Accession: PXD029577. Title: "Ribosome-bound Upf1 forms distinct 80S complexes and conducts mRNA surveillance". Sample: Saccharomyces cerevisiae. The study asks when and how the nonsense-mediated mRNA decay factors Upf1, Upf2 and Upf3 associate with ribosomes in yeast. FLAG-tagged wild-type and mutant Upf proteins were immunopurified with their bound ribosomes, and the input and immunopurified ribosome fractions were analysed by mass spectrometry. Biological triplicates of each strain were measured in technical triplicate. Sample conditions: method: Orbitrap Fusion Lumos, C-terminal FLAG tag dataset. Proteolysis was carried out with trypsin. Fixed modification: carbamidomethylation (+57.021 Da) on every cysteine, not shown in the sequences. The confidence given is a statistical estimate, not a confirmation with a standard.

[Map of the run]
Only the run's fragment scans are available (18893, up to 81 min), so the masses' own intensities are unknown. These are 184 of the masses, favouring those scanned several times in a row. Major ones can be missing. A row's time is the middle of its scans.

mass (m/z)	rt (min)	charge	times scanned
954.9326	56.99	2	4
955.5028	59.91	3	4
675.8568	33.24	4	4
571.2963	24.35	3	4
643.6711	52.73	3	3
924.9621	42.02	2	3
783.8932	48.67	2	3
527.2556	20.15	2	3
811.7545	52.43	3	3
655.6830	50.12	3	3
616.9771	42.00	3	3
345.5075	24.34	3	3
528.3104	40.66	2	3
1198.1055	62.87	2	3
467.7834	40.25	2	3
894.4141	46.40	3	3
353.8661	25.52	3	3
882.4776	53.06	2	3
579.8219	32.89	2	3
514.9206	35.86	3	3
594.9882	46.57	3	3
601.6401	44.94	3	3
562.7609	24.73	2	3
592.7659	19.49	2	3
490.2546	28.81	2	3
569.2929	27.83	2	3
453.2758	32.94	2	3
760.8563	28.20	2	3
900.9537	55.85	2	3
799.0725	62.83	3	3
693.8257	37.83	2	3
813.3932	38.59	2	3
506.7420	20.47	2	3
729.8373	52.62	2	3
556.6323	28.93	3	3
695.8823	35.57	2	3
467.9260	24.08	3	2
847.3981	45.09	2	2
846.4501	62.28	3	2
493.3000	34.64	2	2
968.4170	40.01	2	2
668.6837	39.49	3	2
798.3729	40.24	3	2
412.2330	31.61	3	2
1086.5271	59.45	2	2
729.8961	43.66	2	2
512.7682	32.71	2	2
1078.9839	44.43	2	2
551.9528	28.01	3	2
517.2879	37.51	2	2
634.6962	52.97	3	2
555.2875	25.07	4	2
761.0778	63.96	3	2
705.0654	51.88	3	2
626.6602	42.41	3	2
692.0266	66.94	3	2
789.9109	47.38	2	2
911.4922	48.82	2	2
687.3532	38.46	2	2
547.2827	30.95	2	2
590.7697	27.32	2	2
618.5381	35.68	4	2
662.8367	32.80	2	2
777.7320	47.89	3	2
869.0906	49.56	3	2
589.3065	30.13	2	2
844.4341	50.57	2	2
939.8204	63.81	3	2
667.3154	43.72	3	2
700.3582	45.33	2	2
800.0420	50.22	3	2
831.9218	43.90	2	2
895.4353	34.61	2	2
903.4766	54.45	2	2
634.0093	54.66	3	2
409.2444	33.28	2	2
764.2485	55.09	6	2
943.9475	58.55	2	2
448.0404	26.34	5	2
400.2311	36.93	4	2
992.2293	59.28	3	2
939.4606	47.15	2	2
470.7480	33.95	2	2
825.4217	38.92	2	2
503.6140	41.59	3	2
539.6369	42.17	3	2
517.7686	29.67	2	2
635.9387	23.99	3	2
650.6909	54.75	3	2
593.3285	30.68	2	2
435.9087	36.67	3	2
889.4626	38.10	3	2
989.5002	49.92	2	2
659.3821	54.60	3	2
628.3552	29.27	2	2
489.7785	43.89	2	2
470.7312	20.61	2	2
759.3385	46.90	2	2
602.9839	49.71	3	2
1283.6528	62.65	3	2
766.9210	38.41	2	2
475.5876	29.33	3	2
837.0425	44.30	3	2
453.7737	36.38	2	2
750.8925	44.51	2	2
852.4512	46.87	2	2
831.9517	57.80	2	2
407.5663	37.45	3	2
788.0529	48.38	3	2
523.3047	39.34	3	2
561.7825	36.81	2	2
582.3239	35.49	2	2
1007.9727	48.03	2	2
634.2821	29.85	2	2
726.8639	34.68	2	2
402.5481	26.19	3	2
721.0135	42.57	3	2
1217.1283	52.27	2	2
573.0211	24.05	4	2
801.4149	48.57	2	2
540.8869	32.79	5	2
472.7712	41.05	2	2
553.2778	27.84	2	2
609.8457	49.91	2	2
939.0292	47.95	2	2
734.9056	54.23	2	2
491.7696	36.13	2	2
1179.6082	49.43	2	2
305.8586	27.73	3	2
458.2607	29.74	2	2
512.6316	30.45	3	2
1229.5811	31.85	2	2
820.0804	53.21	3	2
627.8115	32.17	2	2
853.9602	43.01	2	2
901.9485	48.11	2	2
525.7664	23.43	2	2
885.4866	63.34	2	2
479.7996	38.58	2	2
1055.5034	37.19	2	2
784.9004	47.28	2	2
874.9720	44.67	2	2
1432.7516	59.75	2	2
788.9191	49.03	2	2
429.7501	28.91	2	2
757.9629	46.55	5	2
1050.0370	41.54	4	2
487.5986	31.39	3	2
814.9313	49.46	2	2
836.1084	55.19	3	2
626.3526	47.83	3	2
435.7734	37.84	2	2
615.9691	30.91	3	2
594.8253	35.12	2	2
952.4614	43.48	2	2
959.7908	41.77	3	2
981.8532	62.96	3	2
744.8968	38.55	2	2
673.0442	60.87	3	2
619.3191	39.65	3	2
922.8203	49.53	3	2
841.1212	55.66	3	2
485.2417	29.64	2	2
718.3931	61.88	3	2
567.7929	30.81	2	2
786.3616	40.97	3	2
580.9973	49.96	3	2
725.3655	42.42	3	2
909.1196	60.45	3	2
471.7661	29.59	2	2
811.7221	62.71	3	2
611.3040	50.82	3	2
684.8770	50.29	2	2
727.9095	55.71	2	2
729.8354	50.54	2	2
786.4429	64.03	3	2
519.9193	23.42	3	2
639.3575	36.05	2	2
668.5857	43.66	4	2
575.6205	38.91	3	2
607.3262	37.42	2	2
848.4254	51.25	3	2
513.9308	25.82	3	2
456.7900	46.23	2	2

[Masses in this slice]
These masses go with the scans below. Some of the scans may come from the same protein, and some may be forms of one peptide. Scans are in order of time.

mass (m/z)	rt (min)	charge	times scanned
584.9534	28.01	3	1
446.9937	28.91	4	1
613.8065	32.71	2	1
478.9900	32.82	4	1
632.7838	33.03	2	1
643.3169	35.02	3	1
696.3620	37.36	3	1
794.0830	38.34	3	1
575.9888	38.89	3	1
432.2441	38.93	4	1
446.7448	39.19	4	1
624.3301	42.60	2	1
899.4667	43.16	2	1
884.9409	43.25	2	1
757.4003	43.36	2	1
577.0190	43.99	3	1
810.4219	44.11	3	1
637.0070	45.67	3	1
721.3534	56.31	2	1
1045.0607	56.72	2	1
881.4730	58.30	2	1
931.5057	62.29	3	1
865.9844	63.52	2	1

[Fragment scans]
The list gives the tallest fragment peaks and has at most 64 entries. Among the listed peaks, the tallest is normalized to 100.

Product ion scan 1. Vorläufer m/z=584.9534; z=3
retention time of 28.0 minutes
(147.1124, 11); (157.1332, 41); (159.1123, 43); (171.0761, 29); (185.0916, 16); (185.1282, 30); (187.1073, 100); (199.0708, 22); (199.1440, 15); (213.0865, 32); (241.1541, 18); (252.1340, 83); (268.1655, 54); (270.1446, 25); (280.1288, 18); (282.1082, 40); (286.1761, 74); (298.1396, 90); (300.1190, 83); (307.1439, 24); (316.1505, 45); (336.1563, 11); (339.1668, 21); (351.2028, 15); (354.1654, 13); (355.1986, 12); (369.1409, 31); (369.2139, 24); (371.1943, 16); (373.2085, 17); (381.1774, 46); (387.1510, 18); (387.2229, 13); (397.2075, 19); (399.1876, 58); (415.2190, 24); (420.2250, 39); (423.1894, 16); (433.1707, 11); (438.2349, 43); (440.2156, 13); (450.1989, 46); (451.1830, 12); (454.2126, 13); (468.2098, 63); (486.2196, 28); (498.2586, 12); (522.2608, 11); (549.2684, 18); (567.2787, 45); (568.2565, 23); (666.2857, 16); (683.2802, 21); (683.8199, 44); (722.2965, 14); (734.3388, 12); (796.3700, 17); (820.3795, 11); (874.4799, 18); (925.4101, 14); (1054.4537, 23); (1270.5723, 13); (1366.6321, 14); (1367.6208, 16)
Assignments:
- y1 +K, 147.11
- y2 +C, 307.14
- y3 +F, 454.21
- y4 +N, 568.26
- y5 +D, 683.28
- y6 +I, 796.37
- y7 +E, 925.41
- y8 +E, 1054.45
- y11 +PSK, 1366.63
- y11++, 683.82
- y12++ +T, 734.34
- y14++ +AT, 820.38
- b2 +IA, 185.13
- b3 +T, 286.18
- b4 +T, 387.22
- b3-H2O, 268.17
- b4-H2O, 369.21
- a2, 157.13
- internal ATTP, 371.19
Top candidate: IATTPSKEEIDNFCK (prob. 99%)
From: Nuclear migration protein NUM1 (NUM1, Q00402)

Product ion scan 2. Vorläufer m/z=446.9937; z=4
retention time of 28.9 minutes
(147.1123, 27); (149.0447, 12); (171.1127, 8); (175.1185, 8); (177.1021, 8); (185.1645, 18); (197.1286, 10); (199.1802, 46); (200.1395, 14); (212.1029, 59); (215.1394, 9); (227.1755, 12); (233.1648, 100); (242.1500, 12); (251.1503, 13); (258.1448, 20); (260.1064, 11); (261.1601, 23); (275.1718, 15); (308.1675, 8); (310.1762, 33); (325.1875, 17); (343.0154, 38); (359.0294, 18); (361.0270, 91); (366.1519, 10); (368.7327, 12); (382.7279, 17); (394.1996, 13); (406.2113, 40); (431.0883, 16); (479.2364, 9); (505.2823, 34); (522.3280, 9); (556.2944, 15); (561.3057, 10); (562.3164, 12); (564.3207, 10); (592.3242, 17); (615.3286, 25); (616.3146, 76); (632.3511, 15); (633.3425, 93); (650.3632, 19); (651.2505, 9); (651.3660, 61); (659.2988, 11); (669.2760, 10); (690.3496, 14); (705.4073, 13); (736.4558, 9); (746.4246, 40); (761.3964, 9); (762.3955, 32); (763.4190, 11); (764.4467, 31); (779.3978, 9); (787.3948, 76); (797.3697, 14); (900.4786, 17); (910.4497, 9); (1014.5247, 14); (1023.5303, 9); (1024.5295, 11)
Assignments:
- y1 +K, 147.11
- y2 +Y, 310.18
- y5 +EDD, 669.28
- y6 +K, 797.37
- y7 +I, 910.45
- y8 +L, 1023.53
- b2 +AV, 171.11
- y5-H2O, 651.25
- y8 isotope, 1024.53
Top candidate: AVLNNHILIKEDDYK (prob. 90%)
From: Nuclear migration protein NUM1 (NUM1, Q00402)

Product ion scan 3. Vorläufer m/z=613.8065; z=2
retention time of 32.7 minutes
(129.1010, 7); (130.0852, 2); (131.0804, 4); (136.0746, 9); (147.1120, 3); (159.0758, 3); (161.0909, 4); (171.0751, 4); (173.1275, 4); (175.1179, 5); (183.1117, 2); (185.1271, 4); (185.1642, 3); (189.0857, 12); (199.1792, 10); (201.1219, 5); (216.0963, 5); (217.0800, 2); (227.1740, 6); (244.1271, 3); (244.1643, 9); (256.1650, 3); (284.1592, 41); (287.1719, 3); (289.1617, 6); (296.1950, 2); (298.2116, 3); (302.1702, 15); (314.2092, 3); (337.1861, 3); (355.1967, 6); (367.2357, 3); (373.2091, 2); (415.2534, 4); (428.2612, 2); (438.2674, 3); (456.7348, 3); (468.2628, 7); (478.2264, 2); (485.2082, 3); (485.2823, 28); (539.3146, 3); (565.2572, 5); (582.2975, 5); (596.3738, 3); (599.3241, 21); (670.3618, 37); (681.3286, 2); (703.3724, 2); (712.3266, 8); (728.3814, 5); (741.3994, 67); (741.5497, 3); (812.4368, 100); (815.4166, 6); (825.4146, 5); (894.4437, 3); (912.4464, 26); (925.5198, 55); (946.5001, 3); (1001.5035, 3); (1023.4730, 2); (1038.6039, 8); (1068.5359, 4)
Assignments:
- y1 +R, 175.12
- y4 +SSE, 478.23
- y5 +S, 565.26
- y6 +F, 712.33
- y7 +L, 825.41
- y8 +S, 912.45
- y10 +GV, 1068.54
- b2 +SA, 159.08
- b3 +G, 216.10
- y8-H2O, 894.44
- a2, 131.08
Top candidate: SAGVSLFSSSER (prob. 90%)
From: Centractin (ARP1, P38696)
Likely interfering peptide: TSILAAANPVGGR/2 at m/z 613.85, with b2 189.09, y3 289.16, b3 302.17, b4 415.25, y5 485.28, y6 599.32, y7 670.36, y8 741.40, y9 812.44, y10 925.52, y11 1038.60

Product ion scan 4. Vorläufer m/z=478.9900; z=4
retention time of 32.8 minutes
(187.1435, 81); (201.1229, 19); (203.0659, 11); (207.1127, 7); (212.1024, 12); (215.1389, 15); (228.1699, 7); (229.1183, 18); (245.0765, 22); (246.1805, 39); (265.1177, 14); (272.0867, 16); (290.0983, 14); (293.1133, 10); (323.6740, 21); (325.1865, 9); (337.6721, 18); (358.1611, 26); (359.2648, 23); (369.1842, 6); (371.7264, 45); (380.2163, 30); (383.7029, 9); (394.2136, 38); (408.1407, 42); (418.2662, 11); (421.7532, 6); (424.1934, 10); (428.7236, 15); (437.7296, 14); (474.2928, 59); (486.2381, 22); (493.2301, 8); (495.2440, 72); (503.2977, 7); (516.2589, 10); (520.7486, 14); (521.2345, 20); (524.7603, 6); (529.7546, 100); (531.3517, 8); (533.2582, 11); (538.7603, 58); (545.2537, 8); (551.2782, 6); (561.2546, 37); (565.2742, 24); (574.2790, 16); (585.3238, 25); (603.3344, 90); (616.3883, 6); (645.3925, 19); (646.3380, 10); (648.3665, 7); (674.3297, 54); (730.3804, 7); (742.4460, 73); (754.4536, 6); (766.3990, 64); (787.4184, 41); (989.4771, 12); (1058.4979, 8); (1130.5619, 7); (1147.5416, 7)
Assignments:
- y2 +VK, 246.18
- y3 +L, 359.26
- y4 +D, 474.29
- y5 +E, 603.33
- y6 +Y, 766.40
- y6++, 383.70
- b4, 424.19
- b5 +H, 561.25
- b6 +L, 674.33
- b6++, 337.67
- b7 +L, 787.42
- b7++, 394.21
- b8++ +S, 437.73
- b9 +D, 989.48
- b9++, 495.24
- b10++ +S, 538.76
- b11 +A, 1147.54
- b11++, 574.28
- y2-H2O, 228.17
- y5-H2O, 585.32
- b8-H2O++, 428.72
- b9-H2O++, 486.24
- b10-H2O, 1058.50
- b10-H2O++, 529.75
- b11-H2O++, 565.27
- a5, 533.26
- a6, 646.34
- internal LS, 201.12
- internal SD, 203.07
- internal DL, 229.12
- internal ED, 245.08
- internal YE-CO, 265.12
- internal SDS-H2O, 272.09
- internal SDS, 290.10
- internal YE, 293.11
- internal EDL, 358.16
- internal YED, 408.14
Top candidate: ATNHHLLSDSAYEDLVK (prob. 99%)
From: Nuclear migration protein NUM1 (NUM1, Q00402)
Likely interfering peptide: TIPNITIGK/2 at m/z 478.79, with b2 215.14, y4 418.27, y5 531.35, y6 645.39, y7 742.45

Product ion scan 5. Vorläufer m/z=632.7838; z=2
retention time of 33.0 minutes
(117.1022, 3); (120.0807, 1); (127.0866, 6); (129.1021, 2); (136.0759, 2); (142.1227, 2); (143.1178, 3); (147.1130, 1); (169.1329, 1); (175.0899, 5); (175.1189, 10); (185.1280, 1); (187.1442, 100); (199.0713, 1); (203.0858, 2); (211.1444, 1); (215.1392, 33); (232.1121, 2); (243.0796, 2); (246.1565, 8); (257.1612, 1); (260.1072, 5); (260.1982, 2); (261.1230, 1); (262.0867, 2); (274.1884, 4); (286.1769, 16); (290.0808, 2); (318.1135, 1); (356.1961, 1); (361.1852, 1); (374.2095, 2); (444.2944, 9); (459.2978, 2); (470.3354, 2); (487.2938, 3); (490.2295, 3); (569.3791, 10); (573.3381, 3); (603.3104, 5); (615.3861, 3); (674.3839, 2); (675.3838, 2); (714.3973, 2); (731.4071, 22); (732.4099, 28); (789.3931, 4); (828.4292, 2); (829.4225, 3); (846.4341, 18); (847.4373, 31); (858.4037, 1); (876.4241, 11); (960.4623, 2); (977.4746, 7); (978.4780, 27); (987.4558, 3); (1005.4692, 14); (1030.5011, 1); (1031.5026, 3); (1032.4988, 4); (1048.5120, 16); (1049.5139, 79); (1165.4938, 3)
Assignments:
- y1 +R, 175.12
- y2 +A, 246.16
- y3 +D, 361.19
- y4 +E, 490.23
- y5 +I, 603.31
- y6 +W, 789.39
- y7 +S, 876.42
- y8 +E, 1005.47
- y9 +C, 1165.49
- b2 +VC, 260.11
- y7-H2O, 858.40
- y8-H2O, 987.46
- a2, 232.11
Top candidate: VCESWIEDAR (prob. 90%)
From: MICOS complex subunit MIC60 (MIC60, P36112)

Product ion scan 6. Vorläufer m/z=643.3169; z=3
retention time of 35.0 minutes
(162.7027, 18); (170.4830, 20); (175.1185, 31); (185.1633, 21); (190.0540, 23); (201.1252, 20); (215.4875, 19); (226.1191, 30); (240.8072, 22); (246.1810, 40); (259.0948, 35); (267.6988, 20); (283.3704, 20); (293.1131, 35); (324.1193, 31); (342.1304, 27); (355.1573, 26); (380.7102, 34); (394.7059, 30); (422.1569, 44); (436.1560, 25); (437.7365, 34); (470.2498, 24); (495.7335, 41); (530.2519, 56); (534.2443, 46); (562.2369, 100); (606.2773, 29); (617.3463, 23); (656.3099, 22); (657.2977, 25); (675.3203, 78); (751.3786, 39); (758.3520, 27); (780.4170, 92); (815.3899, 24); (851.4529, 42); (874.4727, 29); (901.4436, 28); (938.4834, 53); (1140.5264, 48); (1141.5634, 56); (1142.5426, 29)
Assignments:
- y2 +VK, 246.18
- y5 +EEL, 617.35
- y6 +Y, 780.42
- y7 +A, 851.45
- y8 +S, 938.48
- y10 +SD, 1140.53
- b5, 562.24
- b6 +L, 675.32
- b7++ +L, 394.71
- b9++ +SD, 495.73
- b12++ +SAY, 656.31
- b6-H2O, 657.30
- b10-H2O++, 530.25
- a5, 534.24
- internal LS, 201.13
- internal EE, 259.09
- internal YE, 293.11
- internal YEE, 422.16
Top candidate: ATDHHLLSDSAYEELVK (prob. 99%)
From: Nuclear migration protein NUM1 (NUM1, Q00402)

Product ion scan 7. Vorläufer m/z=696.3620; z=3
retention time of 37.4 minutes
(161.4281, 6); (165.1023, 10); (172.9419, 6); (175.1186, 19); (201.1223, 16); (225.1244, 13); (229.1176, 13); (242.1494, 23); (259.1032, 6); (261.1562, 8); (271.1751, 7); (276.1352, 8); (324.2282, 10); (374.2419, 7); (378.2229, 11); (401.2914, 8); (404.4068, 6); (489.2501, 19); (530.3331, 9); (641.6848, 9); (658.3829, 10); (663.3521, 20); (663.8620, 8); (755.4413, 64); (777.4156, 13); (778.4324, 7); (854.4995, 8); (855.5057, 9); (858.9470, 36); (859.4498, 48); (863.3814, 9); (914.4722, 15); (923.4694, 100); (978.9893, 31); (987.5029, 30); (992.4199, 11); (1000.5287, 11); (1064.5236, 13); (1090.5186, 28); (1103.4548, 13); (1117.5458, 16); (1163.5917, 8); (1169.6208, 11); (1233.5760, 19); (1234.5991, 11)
Assignments:
- y1 +R, 175.12
- y3 +LI, 401.29
- y4 +E, 530.33
- y5 +Q, 658.38
- y6 +P, 755.44
- y6++, 378.22
- y7 +V, 854.50
- y10 +GEE, 1169.62
- y11++ +R, 663.35
- y13++ +ID, 777.42
- y14++ +Y, 858.95
- y15++ +E, 923.47
- y16++ +Q, 987.50
- b2 +IQ, 242.15
- b10, 1233.58
- y2-NH3, 271.18
- y15-H2O++, 914.47
- y16-NH3++, 978.99
- b2-NH3, 225.12
- internal ID-CO, 201.12
- internal ID, 229.12
- y14++ isotope, 859.45
Top candidate: IQEYIDRGEEVPQELIR (prob. 99%)
From: tRNA (guanine(9)-N1)-methyltransferase (TRM10, Q12400)

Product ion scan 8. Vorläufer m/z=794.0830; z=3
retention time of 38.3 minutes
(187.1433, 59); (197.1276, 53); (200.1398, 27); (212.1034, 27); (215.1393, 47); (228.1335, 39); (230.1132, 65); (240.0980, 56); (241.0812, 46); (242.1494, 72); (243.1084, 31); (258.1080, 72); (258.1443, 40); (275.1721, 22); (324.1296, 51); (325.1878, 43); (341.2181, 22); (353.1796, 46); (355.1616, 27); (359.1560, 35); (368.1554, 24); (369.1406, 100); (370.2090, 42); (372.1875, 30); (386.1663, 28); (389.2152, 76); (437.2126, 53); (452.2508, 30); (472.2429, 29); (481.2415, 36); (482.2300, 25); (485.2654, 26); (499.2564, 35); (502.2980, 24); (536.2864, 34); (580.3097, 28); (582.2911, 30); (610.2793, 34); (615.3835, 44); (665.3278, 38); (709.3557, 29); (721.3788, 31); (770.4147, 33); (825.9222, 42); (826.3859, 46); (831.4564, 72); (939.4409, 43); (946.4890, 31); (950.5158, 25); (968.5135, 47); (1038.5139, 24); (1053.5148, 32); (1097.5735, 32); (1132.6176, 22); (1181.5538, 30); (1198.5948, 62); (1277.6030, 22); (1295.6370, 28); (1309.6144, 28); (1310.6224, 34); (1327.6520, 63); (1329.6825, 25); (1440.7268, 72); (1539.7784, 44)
Assignments:
- y2 +QK, 275.17
- y3 +N, 389.22
- y4 +L, 502.30
- y5 +L, 615.38
- y7 +SE, 831.46
- y8 +H, 968.51
- y9 +E, 1097.57
- y10 +T, 1198.59
- y11 +E, 1327.65
- y12 +L, 1440.73
- y13 +V, 1539.78
- y13++, 770.41
- b2 +LT, 215.14
- b4 +QE, 472.24
- y2-NH3, 258.14
- y3-NH3, 372.19
- y4-NH3, 485.27
- y8-H2O, 950.52
- y11-H2O, 1309.61
- y11-NH3, 1310.62
- y14-NH3++, 825.92
- y16-NH3++, 946.49
- b2-H2O, 197.13
- b3-H2O, 325.19
- b5-H2O, 582.29
- a2, 187.14
- internal QV-CO, 200.14
- internal TQ-H2O, 212.10
- internal QV, 228.13
- internal TQ, 230.11
- internal QE-H2O, 240.10
- internal QL, 242.15
- internal NQ, 243.11
- internal QE, 258.11
- internal LQV, 341.22
- internal TQE, 359.16
- internal TEH, 368.16
- internal QLQ, 370.21
- internal QEQ, 386.17
Top candidate: LTQEQLQVLETEHSELLNQK (prob. 99%)
From: Syntaxin UFE1 (UFE1, P41834)

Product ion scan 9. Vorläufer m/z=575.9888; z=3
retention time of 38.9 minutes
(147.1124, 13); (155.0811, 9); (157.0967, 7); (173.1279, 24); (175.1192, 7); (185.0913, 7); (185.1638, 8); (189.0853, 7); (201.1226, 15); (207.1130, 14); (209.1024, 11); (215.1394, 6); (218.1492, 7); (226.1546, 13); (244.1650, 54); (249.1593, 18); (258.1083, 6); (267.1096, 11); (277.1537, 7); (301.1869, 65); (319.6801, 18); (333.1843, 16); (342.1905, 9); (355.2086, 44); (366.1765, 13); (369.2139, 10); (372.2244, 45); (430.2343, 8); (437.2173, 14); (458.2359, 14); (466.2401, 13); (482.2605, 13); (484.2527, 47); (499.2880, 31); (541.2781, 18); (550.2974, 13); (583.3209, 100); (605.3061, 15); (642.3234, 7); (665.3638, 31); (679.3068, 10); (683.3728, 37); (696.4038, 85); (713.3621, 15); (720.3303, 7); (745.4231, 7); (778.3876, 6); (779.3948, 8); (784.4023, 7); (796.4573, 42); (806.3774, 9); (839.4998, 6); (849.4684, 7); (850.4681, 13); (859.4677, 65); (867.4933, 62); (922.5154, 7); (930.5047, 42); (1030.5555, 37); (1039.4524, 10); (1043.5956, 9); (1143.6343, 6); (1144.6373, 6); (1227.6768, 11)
Assignments:
- y1 +K, 147.11
- y2 +A, 218.15
- y3 +H, 355.21
- y4 +E, 484.25
- y5 +V, 583.32
- y6 +L, 696.40
- y7 +Y, 859.47
- y7++, 430.23
- y8 +A, 930.50
- y9 +L, 1043.60
- y11 +PS, 1227.68
- b4, 499.29
- b6 +PS, 683.37
- b6++, 342.19
- b7 +L, 796.46
- b8 +A, 867.49
- b9 +Y, 1030.56
- b10 +L, 1143.63
- y2-NH3, 201.12
- y4-H2O, 466.24
- b4-NH3, 482.26
- b6-H2O, 665.36
- b6-H2O++, 333.18
- b8-NH3, 850.47
- a8, 839.50
- internal PS-CO, 157.10
- internal PS, 185.09
- internal HA, 209.10
- internal YL-CO, 249.16
- internal EQ, 258.11
- internal EH, 267.11
- internal YL, 277.15
- internal VEH, 366.18
- internal PSLA, 369.21
- internal VEHA, 437.22
- b10 isotope, 1144.64
Top candidate: KLEQPSLAYLVEHAK (prob. 99%)
From: Nuclear migration protein NUM1 (NUM1, Q00402)

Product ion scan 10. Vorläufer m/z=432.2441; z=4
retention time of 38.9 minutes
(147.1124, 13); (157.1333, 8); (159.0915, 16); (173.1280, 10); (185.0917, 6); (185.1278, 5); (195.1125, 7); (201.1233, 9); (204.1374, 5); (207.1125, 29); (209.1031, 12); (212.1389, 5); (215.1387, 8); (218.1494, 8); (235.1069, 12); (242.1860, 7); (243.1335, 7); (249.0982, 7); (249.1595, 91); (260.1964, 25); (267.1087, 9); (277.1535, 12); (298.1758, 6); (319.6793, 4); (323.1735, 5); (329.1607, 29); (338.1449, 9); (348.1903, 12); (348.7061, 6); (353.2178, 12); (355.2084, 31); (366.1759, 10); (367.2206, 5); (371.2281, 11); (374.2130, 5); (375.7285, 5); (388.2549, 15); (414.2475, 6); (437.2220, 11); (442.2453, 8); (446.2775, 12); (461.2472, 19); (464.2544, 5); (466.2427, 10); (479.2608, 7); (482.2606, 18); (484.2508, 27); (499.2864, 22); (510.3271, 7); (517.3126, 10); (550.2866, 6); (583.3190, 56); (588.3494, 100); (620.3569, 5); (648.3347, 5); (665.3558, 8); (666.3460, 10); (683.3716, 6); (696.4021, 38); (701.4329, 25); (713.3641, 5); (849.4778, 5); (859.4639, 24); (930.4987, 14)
The same neutral mass as scan 9, at another charge and at about the same time. The peaks in common include that scan's y1, y2, y3, y4, y5, y6, y7 and y8.
Assignments:
- y1 +K, 147.11
- y2 +A, 218.15
- y3 +H, 355.21
- y4 +E, 484.25
- y5 +V, 583.32
- y5+++, 195.11
- y6 +L, 696.40
- y6++, 348.71
- y7 +Y, 859.46
- y8 +A, 930.50
- b2 +KL, 242.19
- b3 +E, 371.23
- b4 +Q, 499.29
- b6 +PS, 683.37
- y2-NH3, 201.12
- y4-H2O, 466.24
- b3-H2O, 353.22
- b4-NH3, 482.26
- b6-H2O, 665.36
- b6-NH3, 666.35
- b8-H2O, 849.48
- internal PSL, 298.18
- internal EHA, 338.14
- internal LAY, 348.19
- internal VEH, 366.18
- internal LVEH, 479.26
Top candidate: KLEQPSLAYLVEHAK (prob. 99%)
From: Nuclear migration protein NUM1 (NUM1, Q00402)

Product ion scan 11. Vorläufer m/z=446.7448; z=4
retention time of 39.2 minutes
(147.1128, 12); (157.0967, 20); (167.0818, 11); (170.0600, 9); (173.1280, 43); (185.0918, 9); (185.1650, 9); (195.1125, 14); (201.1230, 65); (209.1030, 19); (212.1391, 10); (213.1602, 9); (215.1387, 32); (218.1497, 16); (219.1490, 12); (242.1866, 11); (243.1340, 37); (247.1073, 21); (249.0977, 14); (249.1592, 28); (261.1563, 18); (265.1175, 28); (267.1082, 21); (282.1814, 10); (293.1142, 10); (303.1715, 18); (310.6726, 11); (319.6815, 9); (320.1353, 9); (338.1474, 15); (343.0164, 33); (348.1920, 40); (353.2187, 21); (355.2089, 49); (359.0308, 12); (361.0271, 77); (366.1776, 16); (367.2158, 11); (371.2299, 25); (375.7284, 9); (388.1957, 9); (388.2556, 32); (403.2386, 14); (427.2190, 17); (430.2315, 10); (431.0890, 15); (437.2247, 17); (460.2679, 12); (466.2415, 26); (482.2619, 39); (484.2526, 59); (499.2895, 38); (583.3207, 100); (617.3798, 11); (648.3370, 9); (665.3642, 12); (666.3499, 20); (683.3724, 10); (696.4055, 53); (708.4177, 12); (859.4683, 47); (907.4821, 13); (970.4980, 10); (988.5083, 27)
Assignments:
- y1 +K, 147.11
- y2 +A, 218.15
- y3 +H, 355.21
- y4 +E, 484.25
- y5 +V, 583.32
- y5+++, 195.11
- y6 +L, 696.41
- y7 +Y, 859.47
- y8 +E, 988.51
- b2 +KL, 242.19
- b3 +E, 371.23
- b4 +Q, 499.29
- b6 +PS, 683.37
- y2-NH3, 201.12
- y4-H2O, 466.24
- y8-H2O, 970.50
- b3-H2O, 353.22
- b4-NH3, 482.26
- b6-H2O, 665.36
- b6-NH3, 666.35
- b8-H2O, 907.48
- internal PS-CO, 157.10
- internal PS-H2O, 167.08
- internal PS, 185.09
- internal LV-CO, 185.17
- internal HA, 209.10
- internal LV, 213.16
- internal LE-CO, 215.14
- internal LE, 243.13
- internal EH-H2O, 249.10
- internal EY-CO, 265.12
- internal EH, 267.11
- internal EY, 293.11
- internal EHA-H2O, 320.14
- internal EHA, 338.15
- internal VEH, 366.18
- internal PSLE, 427.22
Top candidate: KLEQPSLEYLVEHAK (prob. 99%)
From: Nuclear migration protein NUM1 (NUM1, Q00402)

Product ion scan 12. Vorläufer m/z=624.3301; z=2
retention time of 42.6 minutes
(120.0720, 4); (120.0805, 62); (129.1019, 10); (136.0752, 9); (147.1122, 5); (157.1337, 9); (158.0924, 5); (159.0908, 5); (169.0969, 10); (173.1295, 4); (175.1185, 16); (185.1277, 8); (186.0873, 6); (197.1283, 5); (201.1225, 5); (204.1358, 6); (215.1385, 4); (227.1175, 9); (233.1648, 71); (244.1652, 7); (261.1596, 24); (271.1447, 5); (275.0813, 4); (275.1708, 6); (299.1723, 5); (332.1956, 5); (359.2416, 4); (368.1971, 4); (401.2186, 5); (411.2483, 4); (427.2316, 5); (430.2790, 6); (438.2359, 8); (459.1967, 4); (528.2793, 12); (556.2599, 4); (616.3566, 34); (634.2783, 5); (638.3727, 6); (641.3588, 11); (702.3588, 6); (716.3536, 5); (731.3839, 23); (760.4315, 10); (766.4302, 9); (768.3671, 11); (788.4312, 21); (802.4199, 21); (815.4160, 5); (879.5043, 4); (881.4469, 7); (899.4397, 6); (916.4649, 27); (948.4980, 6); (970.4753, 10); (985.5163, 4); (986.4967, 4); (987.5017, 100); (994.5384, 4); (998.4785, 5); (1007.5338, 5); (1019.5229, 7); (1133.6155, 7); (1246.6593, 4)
Assignments:
- y1 +R, 175.12
- y3 +AL, 359.24
- y4 +A, 430.28
- y5 +W, 616.36
- y6 +D, 731.38
- y7 +A, 802.42
- y8 +N, 916.46
- y9 +A, 987.50
- b2 +FI, 261.16
- b3 +A, 332.20
- y1-NH3, 158.09
- y8-NH3, 899.44
- y9-NH3, 970.48
- a2, 233.16
- internal IA-CO, 157.13
- internal IA, 185.13
- internal AN, 186.09
- internal IAN, 299.17
- Imm-F, 120.08
- Imm-W, 159.09
Top candidate: FIANADWAALR (prob. 99%)
From: RNA-binding protein RMD9-like, mitochondrial (YBR238C, P38330)

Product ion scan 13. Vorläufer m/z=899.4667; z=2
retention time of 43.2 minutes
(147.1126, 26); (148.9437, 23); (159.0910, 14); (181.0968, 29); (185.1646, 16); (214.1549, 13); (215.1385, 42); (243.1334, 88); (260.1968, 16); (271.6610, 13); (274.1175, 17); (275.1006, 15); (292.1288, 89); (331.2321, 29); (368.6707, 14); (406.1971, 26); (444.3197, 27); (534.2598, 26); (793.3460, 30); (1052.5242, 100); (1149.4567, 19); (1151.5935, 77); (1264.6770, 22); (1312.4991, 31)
Assignments:
- y1 +K, 147.11
- y2 +L, 260.20
- y3 +A, 331.23
- y4 +I, 444.32
- y9, 1052.52
- y10 +V, 1151.59
- y11 +I, 1264.68
- b2 +LE, 243.13
- b3 +Y, 406.20
- b4 +Q, 534.26
- a2, 215.14
- internal YQ, 292.13
Top candidate: LEYQIVSNDEYIALK (prob. 99%)
From: Nuclear migration protein NUM1 (NUM1, Q00402)

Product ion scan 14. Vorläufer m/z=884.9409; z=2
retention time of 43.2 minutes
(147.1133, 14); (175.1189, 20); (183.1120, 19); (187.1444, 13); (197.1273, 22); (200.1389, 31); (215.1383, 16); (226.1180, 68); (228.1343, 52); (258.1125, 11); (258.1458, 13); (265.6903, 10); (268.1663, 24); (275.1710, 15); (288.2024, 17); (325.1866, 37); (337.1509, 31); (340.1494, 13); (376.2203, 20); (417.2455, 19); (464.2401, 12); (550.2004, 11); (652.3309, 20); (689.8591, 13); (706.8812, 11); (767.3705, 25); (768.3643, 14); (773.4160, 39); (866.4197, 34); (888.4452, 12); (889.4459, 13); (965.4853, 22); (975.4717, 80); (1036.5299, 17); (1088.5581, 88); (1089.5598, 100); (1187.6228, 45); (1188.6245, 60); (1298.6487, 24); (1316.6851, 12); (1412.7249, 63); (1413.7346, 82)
Assignments:
- y1 +K, 147.11
- y2 +Q, 275.17
- y3 +T, 376.22
- y5 +FE, 652.33
- y6 +D, 767.37
- y7 +V, 866.42
- y8 +V, 965.49
- y9 +A, 1036.53
- b2 +IT, 215.14
- y2-NH3, 258.15
- b2-H2O, 197.13
- b3-H2O, 268.17
- a2, 187.14
Top candidate: ITAADNFAVVDFETQK (prob. 99%)
From: UBP3-associated protein BRE5 (BRE5, P53741)
Likely interfering peptide: INEPQVLSDNLEELR/2 at m/z 884.96, with y1 175.12, b2 228.13, y2 288.20, y3 417.25, y6 773.42, y7 888.45, y8 975.47, y9 1088.56, y10 1187.62

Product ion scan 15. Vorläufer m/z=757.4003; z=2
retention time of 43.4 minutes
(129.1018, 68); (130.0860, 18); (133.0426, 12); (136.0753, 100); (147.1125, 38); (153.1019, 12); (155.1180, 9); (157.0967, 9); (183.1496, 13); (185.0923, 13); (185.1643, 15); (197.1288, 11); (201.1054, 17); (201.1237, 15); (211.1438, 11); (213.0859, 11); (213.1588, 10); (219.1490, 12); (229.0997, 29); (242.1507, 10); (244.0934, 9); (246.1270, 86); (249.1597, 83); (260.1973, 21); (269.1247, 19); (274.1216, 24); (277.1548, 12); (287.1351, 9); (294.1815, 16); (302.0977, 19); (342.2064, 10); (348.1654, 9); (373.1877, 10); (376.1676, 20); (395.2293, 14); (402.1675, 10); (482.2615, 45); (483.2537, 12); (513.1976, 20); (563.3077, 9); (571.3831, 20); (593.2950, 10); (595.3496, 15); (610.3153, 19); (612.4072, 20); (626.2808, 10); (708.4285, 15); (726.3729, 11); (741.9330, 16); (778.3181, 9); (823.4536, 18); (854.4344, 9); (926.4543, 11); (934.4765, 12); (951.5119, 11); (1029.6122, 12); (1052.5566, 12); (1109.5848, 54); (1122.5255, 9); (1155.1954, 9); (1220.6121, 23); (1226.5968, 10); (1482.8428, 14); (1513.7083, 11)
Assignments:
- y1 +K, 147.11
- y2 +F, 294.18
- y3 +T, 395.23
- y4 +S, 482.26
- y5 +I, 595.35
- y6 +L, 708.43
- y7 +D, 823.45
- y8 +Q, 951.51
- y9 +T, 1052.56
- y10 +G, 1109.58
- b2 +YL, 277.15
- b11, 1220.61
- y1-H2O, 129.10
- y1-NH3, 130.09
- y11-H2O++, 610.32
- a2, 249.16
- internal IS, 201.12
- internal LQ, 242.15
- internal QD, 244.09
- internal QGT-H2O, 269.12
- internal QGT, 287.14
- Imm-Y, 136.08
Top candidate: YLQGTQDLISTFK (prob. 99%)
From: Centractin (ARP1, P38696)

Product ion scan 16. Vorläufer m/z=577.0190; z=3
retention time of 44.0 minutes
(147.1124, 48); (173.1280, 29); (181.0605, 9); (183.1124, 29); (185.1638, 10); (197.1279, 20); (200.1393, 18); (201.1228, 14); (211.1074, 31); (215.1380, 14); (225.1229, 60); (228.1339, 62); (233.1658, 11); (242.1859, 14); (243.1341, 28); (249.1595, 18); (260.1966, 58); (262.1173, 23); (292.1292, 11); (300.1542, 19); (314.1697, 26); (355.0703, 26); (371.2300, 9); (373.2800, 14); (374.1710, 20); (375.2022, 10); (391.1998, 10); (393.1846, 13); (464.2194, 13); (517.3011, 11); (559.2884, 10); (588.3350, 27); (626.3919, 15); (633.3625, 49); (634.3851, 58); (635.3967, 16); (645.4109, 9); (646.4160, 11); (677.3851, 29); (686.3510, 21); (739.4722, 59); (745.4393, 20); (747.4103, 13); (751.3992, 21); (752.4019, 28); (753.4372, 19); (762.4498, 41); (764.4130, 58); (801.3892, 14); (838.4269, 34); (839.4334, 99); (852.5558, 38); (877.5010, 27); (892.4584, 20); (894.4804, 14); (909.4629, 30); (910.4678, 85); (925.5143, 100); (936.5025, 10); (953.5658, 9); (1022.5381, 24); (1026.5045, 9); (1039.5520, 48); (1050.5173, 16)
Assignments:
- y1 +K, 147.11
- y2 +L, 260.20
- y7, 677.39
- y8 +S, 764.41
- y9 +L, 877.50
- b6, 626.39
- b7 +I, 739.47
- b8 +I, 852.56
- b13++, 634.39
- y2-H2O, 242.19
- internal ILSG, 371.23
Top candidate: KPLLSSIILSGGTTTLK (prob. 99%)
From: Centractin (ARP1, P38696)

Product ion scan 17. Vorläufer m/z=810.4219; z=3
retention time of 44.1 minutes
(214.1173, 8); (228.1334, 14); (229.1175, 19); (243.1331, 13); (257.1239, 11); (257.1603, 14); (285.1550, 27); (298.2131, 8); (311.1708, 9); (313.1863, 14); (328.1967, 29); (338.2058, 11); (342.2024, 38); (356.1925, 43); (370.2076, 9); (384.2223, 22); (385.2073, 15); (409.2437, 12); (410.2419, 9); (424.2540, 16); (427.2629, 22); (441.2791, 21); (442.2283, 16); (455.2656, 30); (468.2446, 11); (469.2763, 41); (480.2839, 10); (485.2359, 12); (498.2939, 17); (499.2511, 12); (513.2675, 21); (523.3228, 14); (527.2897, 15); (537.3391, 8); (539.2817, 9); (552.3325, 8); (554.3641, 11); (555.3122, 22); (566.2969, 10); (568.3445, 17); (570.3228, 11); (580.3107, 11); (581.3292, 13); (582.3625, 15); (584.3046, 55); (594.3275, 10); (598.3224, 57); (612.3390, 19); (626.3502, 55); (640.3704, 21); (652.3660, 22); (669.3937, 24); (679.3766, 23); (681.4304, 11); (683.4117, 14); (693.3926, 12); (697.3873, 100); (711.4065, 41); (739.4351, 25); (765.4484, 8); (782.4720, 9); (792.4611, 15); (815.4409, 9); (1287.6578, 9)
Assignments:
- y7, 815.44
- b3 +GVA, 228.13
- b8, 739.44
Top candidate: GVAILGVESVTDPNPYPTGLYHK isolated at M+2 (prob. 20%) or GVAILGVESVTDPN[Deamidated]PYPTGLYHK isolated at M+1 (prob. 15%) or anything else (prob. 65%)
Either deamidation, or the instrument picked a heavier isotope.
From: Nuclear migration protein NUM1 (NUM1, Q00402), if the peptide is right

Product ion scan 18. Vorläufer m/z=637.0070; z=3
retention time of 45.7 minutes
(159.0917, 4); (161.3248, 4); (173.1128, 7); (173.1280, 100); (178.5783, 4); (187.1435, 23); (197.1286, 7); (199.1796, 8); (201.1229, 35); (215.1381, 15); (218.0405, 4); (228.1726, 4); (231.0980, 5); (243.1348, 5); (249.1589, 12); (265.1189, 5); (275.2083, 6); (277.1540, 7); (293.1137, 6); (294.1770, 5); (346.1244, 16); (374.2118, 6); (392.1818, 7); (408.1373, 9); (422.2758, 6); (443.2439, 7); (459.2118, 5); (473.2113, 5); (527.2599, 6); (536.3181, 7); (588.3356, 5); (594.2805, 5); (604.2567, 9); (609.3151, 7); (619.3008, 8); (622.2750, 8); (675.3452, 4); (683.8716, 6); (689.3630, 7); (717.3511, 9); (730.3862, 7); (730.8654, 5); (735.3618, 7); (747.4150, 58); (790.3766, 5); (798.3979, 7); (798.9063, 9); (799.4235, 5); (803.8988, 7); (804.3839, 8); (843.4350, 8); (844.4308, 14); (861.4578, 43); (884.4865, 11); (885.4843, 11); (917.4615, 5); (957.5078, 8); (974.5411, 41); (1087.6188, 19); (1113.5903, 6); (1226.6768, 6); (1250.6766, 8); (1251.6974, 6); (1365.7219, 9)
Assignments:
- y2 +KK, 275.21
- y3 +F, 422.28
- y4 +N, 536.32
- y6 +PN, 747.42
- y6++, 374.21
- y7 +N, 861.46
- y8 +L, 974.54
- y9 +L, 1087.62
- y10 +Y, 1250.68
- y11 +D, 1365.72
- y13++ +TE, 798.40
- b2 +SL, 201.12
- y6-NH3, 730.39
- y7-NH3, 844.43
- y8-NH3, 957.51
- b7-H2O, 804.38
- b8-H2O, 917.46
- a2, 173.13
- internal LT-CO, 187.14
- internal LT-H2O, 197.13
- internal LT, 215.14
- internal TE, 231.10
- internal YL-CO, 249.16
- internal YL, 277.15
- internal TED, 346.12
- internal DYL, 392.18
- internal EDY, 408.14
- internal LTED, 459.21
- internal PNNF, 473.21
- y13++ isotope, 798.91
Top candidate: SLLTEDYLLNPNNFKK (prob. 99%)
From: Chromatin structure-remodeling complex subunit RSC4 (RSC4, Q02206)

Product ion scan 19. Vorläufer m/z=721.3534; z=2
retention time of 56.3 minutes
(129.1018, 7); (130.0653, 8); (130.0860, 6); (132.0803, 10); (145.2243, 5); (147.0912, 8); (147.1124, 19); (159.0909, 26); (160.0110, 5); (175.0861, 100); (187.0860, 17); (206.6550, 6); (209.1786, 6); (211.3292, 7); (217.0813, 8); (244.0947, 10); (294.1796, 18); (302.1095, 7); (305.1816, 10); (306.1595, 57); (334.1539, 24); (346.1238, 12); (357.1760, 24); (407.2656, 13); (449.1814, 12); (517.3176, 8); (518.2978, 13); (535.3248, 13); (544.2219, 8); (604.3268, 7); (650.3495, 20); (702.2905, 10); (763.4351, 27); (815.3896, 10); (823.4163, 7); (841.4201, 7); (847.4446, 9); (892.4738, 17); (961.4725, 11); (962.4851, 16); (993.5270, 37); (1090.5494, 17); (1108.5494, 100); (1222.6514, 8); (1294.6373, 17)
Assignments:
- y1 +K, 147.11
- y2 +F, 294.18
- y3 +L, 407.27
- y4 +Q, 535.32
- y5 +D, 650.35
- y6 +L, 763.44
- y7 +E, 892.47
- y8 +T, 993.53
- y9 +D, 1108.55
- y10 +W, 1294.64
- b2 +FW, 334.15
- b3 +D, 449.18
- y1-H2O, 129.10
- y1-NH3, 130.09
- y4-NH3, 518.30
- y9-H2O, 1090.55
- a2, 306.16
- internal DT, 217.08
- internal DQ, 244.09
- internal DTE, 346.12
- internal LDQ, 357.18
- Imm-W, 159.09
Top candidate: FWDTELDQLFK (prob. 99%)
From: Exocyst complex component EXO84 (EXO84, P38261)

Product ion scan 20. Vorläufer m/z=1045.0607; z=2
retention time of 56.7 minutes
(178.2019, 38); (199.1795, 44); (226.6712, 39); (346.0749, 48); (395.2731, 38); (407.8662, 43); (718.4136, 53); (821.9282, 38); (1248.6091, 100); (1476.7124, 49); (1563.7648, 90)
Assignments:
- y11, 1248.61
- y13 +DL, 1476.71
- y14 +S, 1563.76
- a2, 199.18
Top candidate: LLISVSDLTSEINSLQSNR (prob. 60%) or anything else (prob. 40%)
From: Nuclear migration protein NUM1 (NUM1, Q00402), if the peptide is right

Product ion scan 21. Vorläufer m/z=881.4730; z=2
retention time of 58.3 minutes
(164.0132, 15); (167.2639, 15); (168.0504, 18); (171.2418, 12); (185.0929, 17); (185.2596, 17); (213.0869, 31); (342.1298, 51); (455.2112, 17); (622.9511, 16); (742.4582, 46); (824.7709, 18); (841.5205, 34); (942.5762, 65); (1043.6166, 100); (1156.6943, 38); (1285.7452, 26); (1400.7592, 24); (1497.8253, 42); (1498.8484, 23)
Assignments:
- y6, 742.46
- y7 +V, 841.52
- y8 +T, 942.58
- y9 +T, 1043.62
- y10 +L, 1156.69
- y11 +E, 1285.75
- y12 +D, 1400.76
- y13 +P, 1497.83
- internal PD-CO, 185.09
- internal PD, 213.09
- internal PDE, 342.13
- internal PDEL, 455.21
Top candidate: YTPDELTTVLNQLVR (prob. 99%)
From: Exocyst complex component EXO70 (EXO70, P19658)

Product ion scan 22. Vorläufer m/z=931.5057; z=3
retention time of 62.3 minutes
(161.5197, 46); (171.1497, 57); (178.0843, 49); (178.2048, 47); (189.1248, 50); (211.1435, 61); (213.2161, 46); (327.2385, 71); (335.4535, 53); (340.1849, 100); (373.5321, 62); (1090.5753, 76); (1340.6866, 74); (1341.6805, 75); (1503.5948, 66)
Assignments:
- y9, 1090.58
- y11 +SY, 1340.69
- a2, 171.15
- internal PEI, 340.18
- y11 isotope, 1341.68
Top candidate: VVGVILPILYDNGVSYPEIQALYEK (prob. 60%) or anything else (prob. 40%)
From: RNA-binding protein RMD9-like, mitochondrial (YBR238C, P38330), if the peptide is right

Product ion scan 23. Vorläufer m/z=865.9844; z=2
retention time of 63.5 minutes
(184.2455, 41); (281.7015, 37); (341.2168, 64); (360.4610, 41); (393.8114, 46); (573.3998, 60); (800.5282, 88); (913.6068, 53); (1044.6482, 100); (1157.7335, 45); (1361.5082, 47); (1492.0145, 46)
Assignments:
- y5, 573.40
- y7 +LN, 800.53
- y8 +L, 913.61
- y9 +M, 1044.65
- y10 +L, 1157.73
- internal LLN, 341.22
Top candidate: ISDEELMLLNLISLK (prob. 90%)
From: Exocyst complex component EXO84 (EXO84, P38261)

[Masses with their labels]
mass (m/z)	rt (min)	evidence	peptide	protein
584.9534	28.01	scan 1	IATTPSKEEIDNFCK	NUM1
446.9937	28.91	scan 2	AVLNNHILIKEDDYK	NUM1
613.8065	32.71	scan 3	SAGVSLFSSSER	ARP1
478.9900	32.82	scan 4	ATNHHLLSDSAYEDLVK	NUM1
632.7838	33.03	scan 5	VCESWIEDAR	MIC60
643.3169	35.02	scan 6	ATDHHLLSDSAYEELVK	NUM1
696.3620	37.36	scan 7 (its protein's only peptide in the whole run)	IQEYIDRGEEVPQELIR	TRM10 (rests on one peptide)
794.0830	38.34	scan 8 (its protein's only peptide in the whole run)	LTQEQLQVLETEHSELLNQK	UFE1 (rests on one peptide)
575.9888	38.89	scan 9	KLEQPSLAYLVEHAK	NUM1
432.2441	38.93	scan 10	KLEQPSLAYLVEHAK	NUM1
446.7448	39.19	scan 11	KLEQPSLEYLVEHAK	NUM1
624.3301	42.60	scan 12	FIANADWAALR	YBR238C
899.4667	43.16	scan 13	LEYQIVSNDEYIALK	NUM1
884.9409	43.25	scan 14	ITAADNFAVVDFETQK	BRE5
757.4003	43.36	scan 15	YLQGTQDLISTFK	ARP1
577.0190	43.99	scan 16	KPLLSSIILSGGTTTLK	ARP1
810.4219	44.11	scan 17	GVAILGVESVTDPNPYPTGLYHK isolated at M+2 (only a guess)	NUM1, if the peptide is right
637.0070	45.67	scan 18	SLLTEDYLLNPNNFKK	RSC4
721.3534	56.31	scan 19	FWDTELDQLFK	EXO84
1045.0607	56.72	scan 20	LLISVSDLTSEINSLQSNR (uncertain)	NUM1, if the peptide is right
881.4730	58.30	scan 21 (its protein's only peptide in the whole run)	YTPDELTTVLNQLVR	EXO70 (rests on one peptide)
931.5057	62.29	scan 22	VVGVILPILYDNGVSYPEIQALYEK (uncertain)	YBR238C, if the peptide is right
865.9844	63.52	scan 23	ISDEELMLLNLISLK	EXO84

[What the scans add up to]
- Scans 1, 2, 4, 6, 9, 10, 11 and 13: 7 peptides of Nuclear migration protein NUM1 (NUM1, Q00402). These scans cover residues 604-620, 653-667, 810-826, 859-873, 1415-1429, 1493-1507 and 1929-1943 of its 2748 residues. Scans 17 and 20 may belong here too.
- Scans 3, 15 and 16: 3 peptides of Centractin (ARP1, P38696). These scans cover residues 204-215, 239-251 and 301-317 of its 384 residues.
- Scans 19 and 23: 2 peptides of Exocyst complex component EXO84 (EXO84, P38261). These scans cover residues 320-330 and 573-587 of its 753 residues.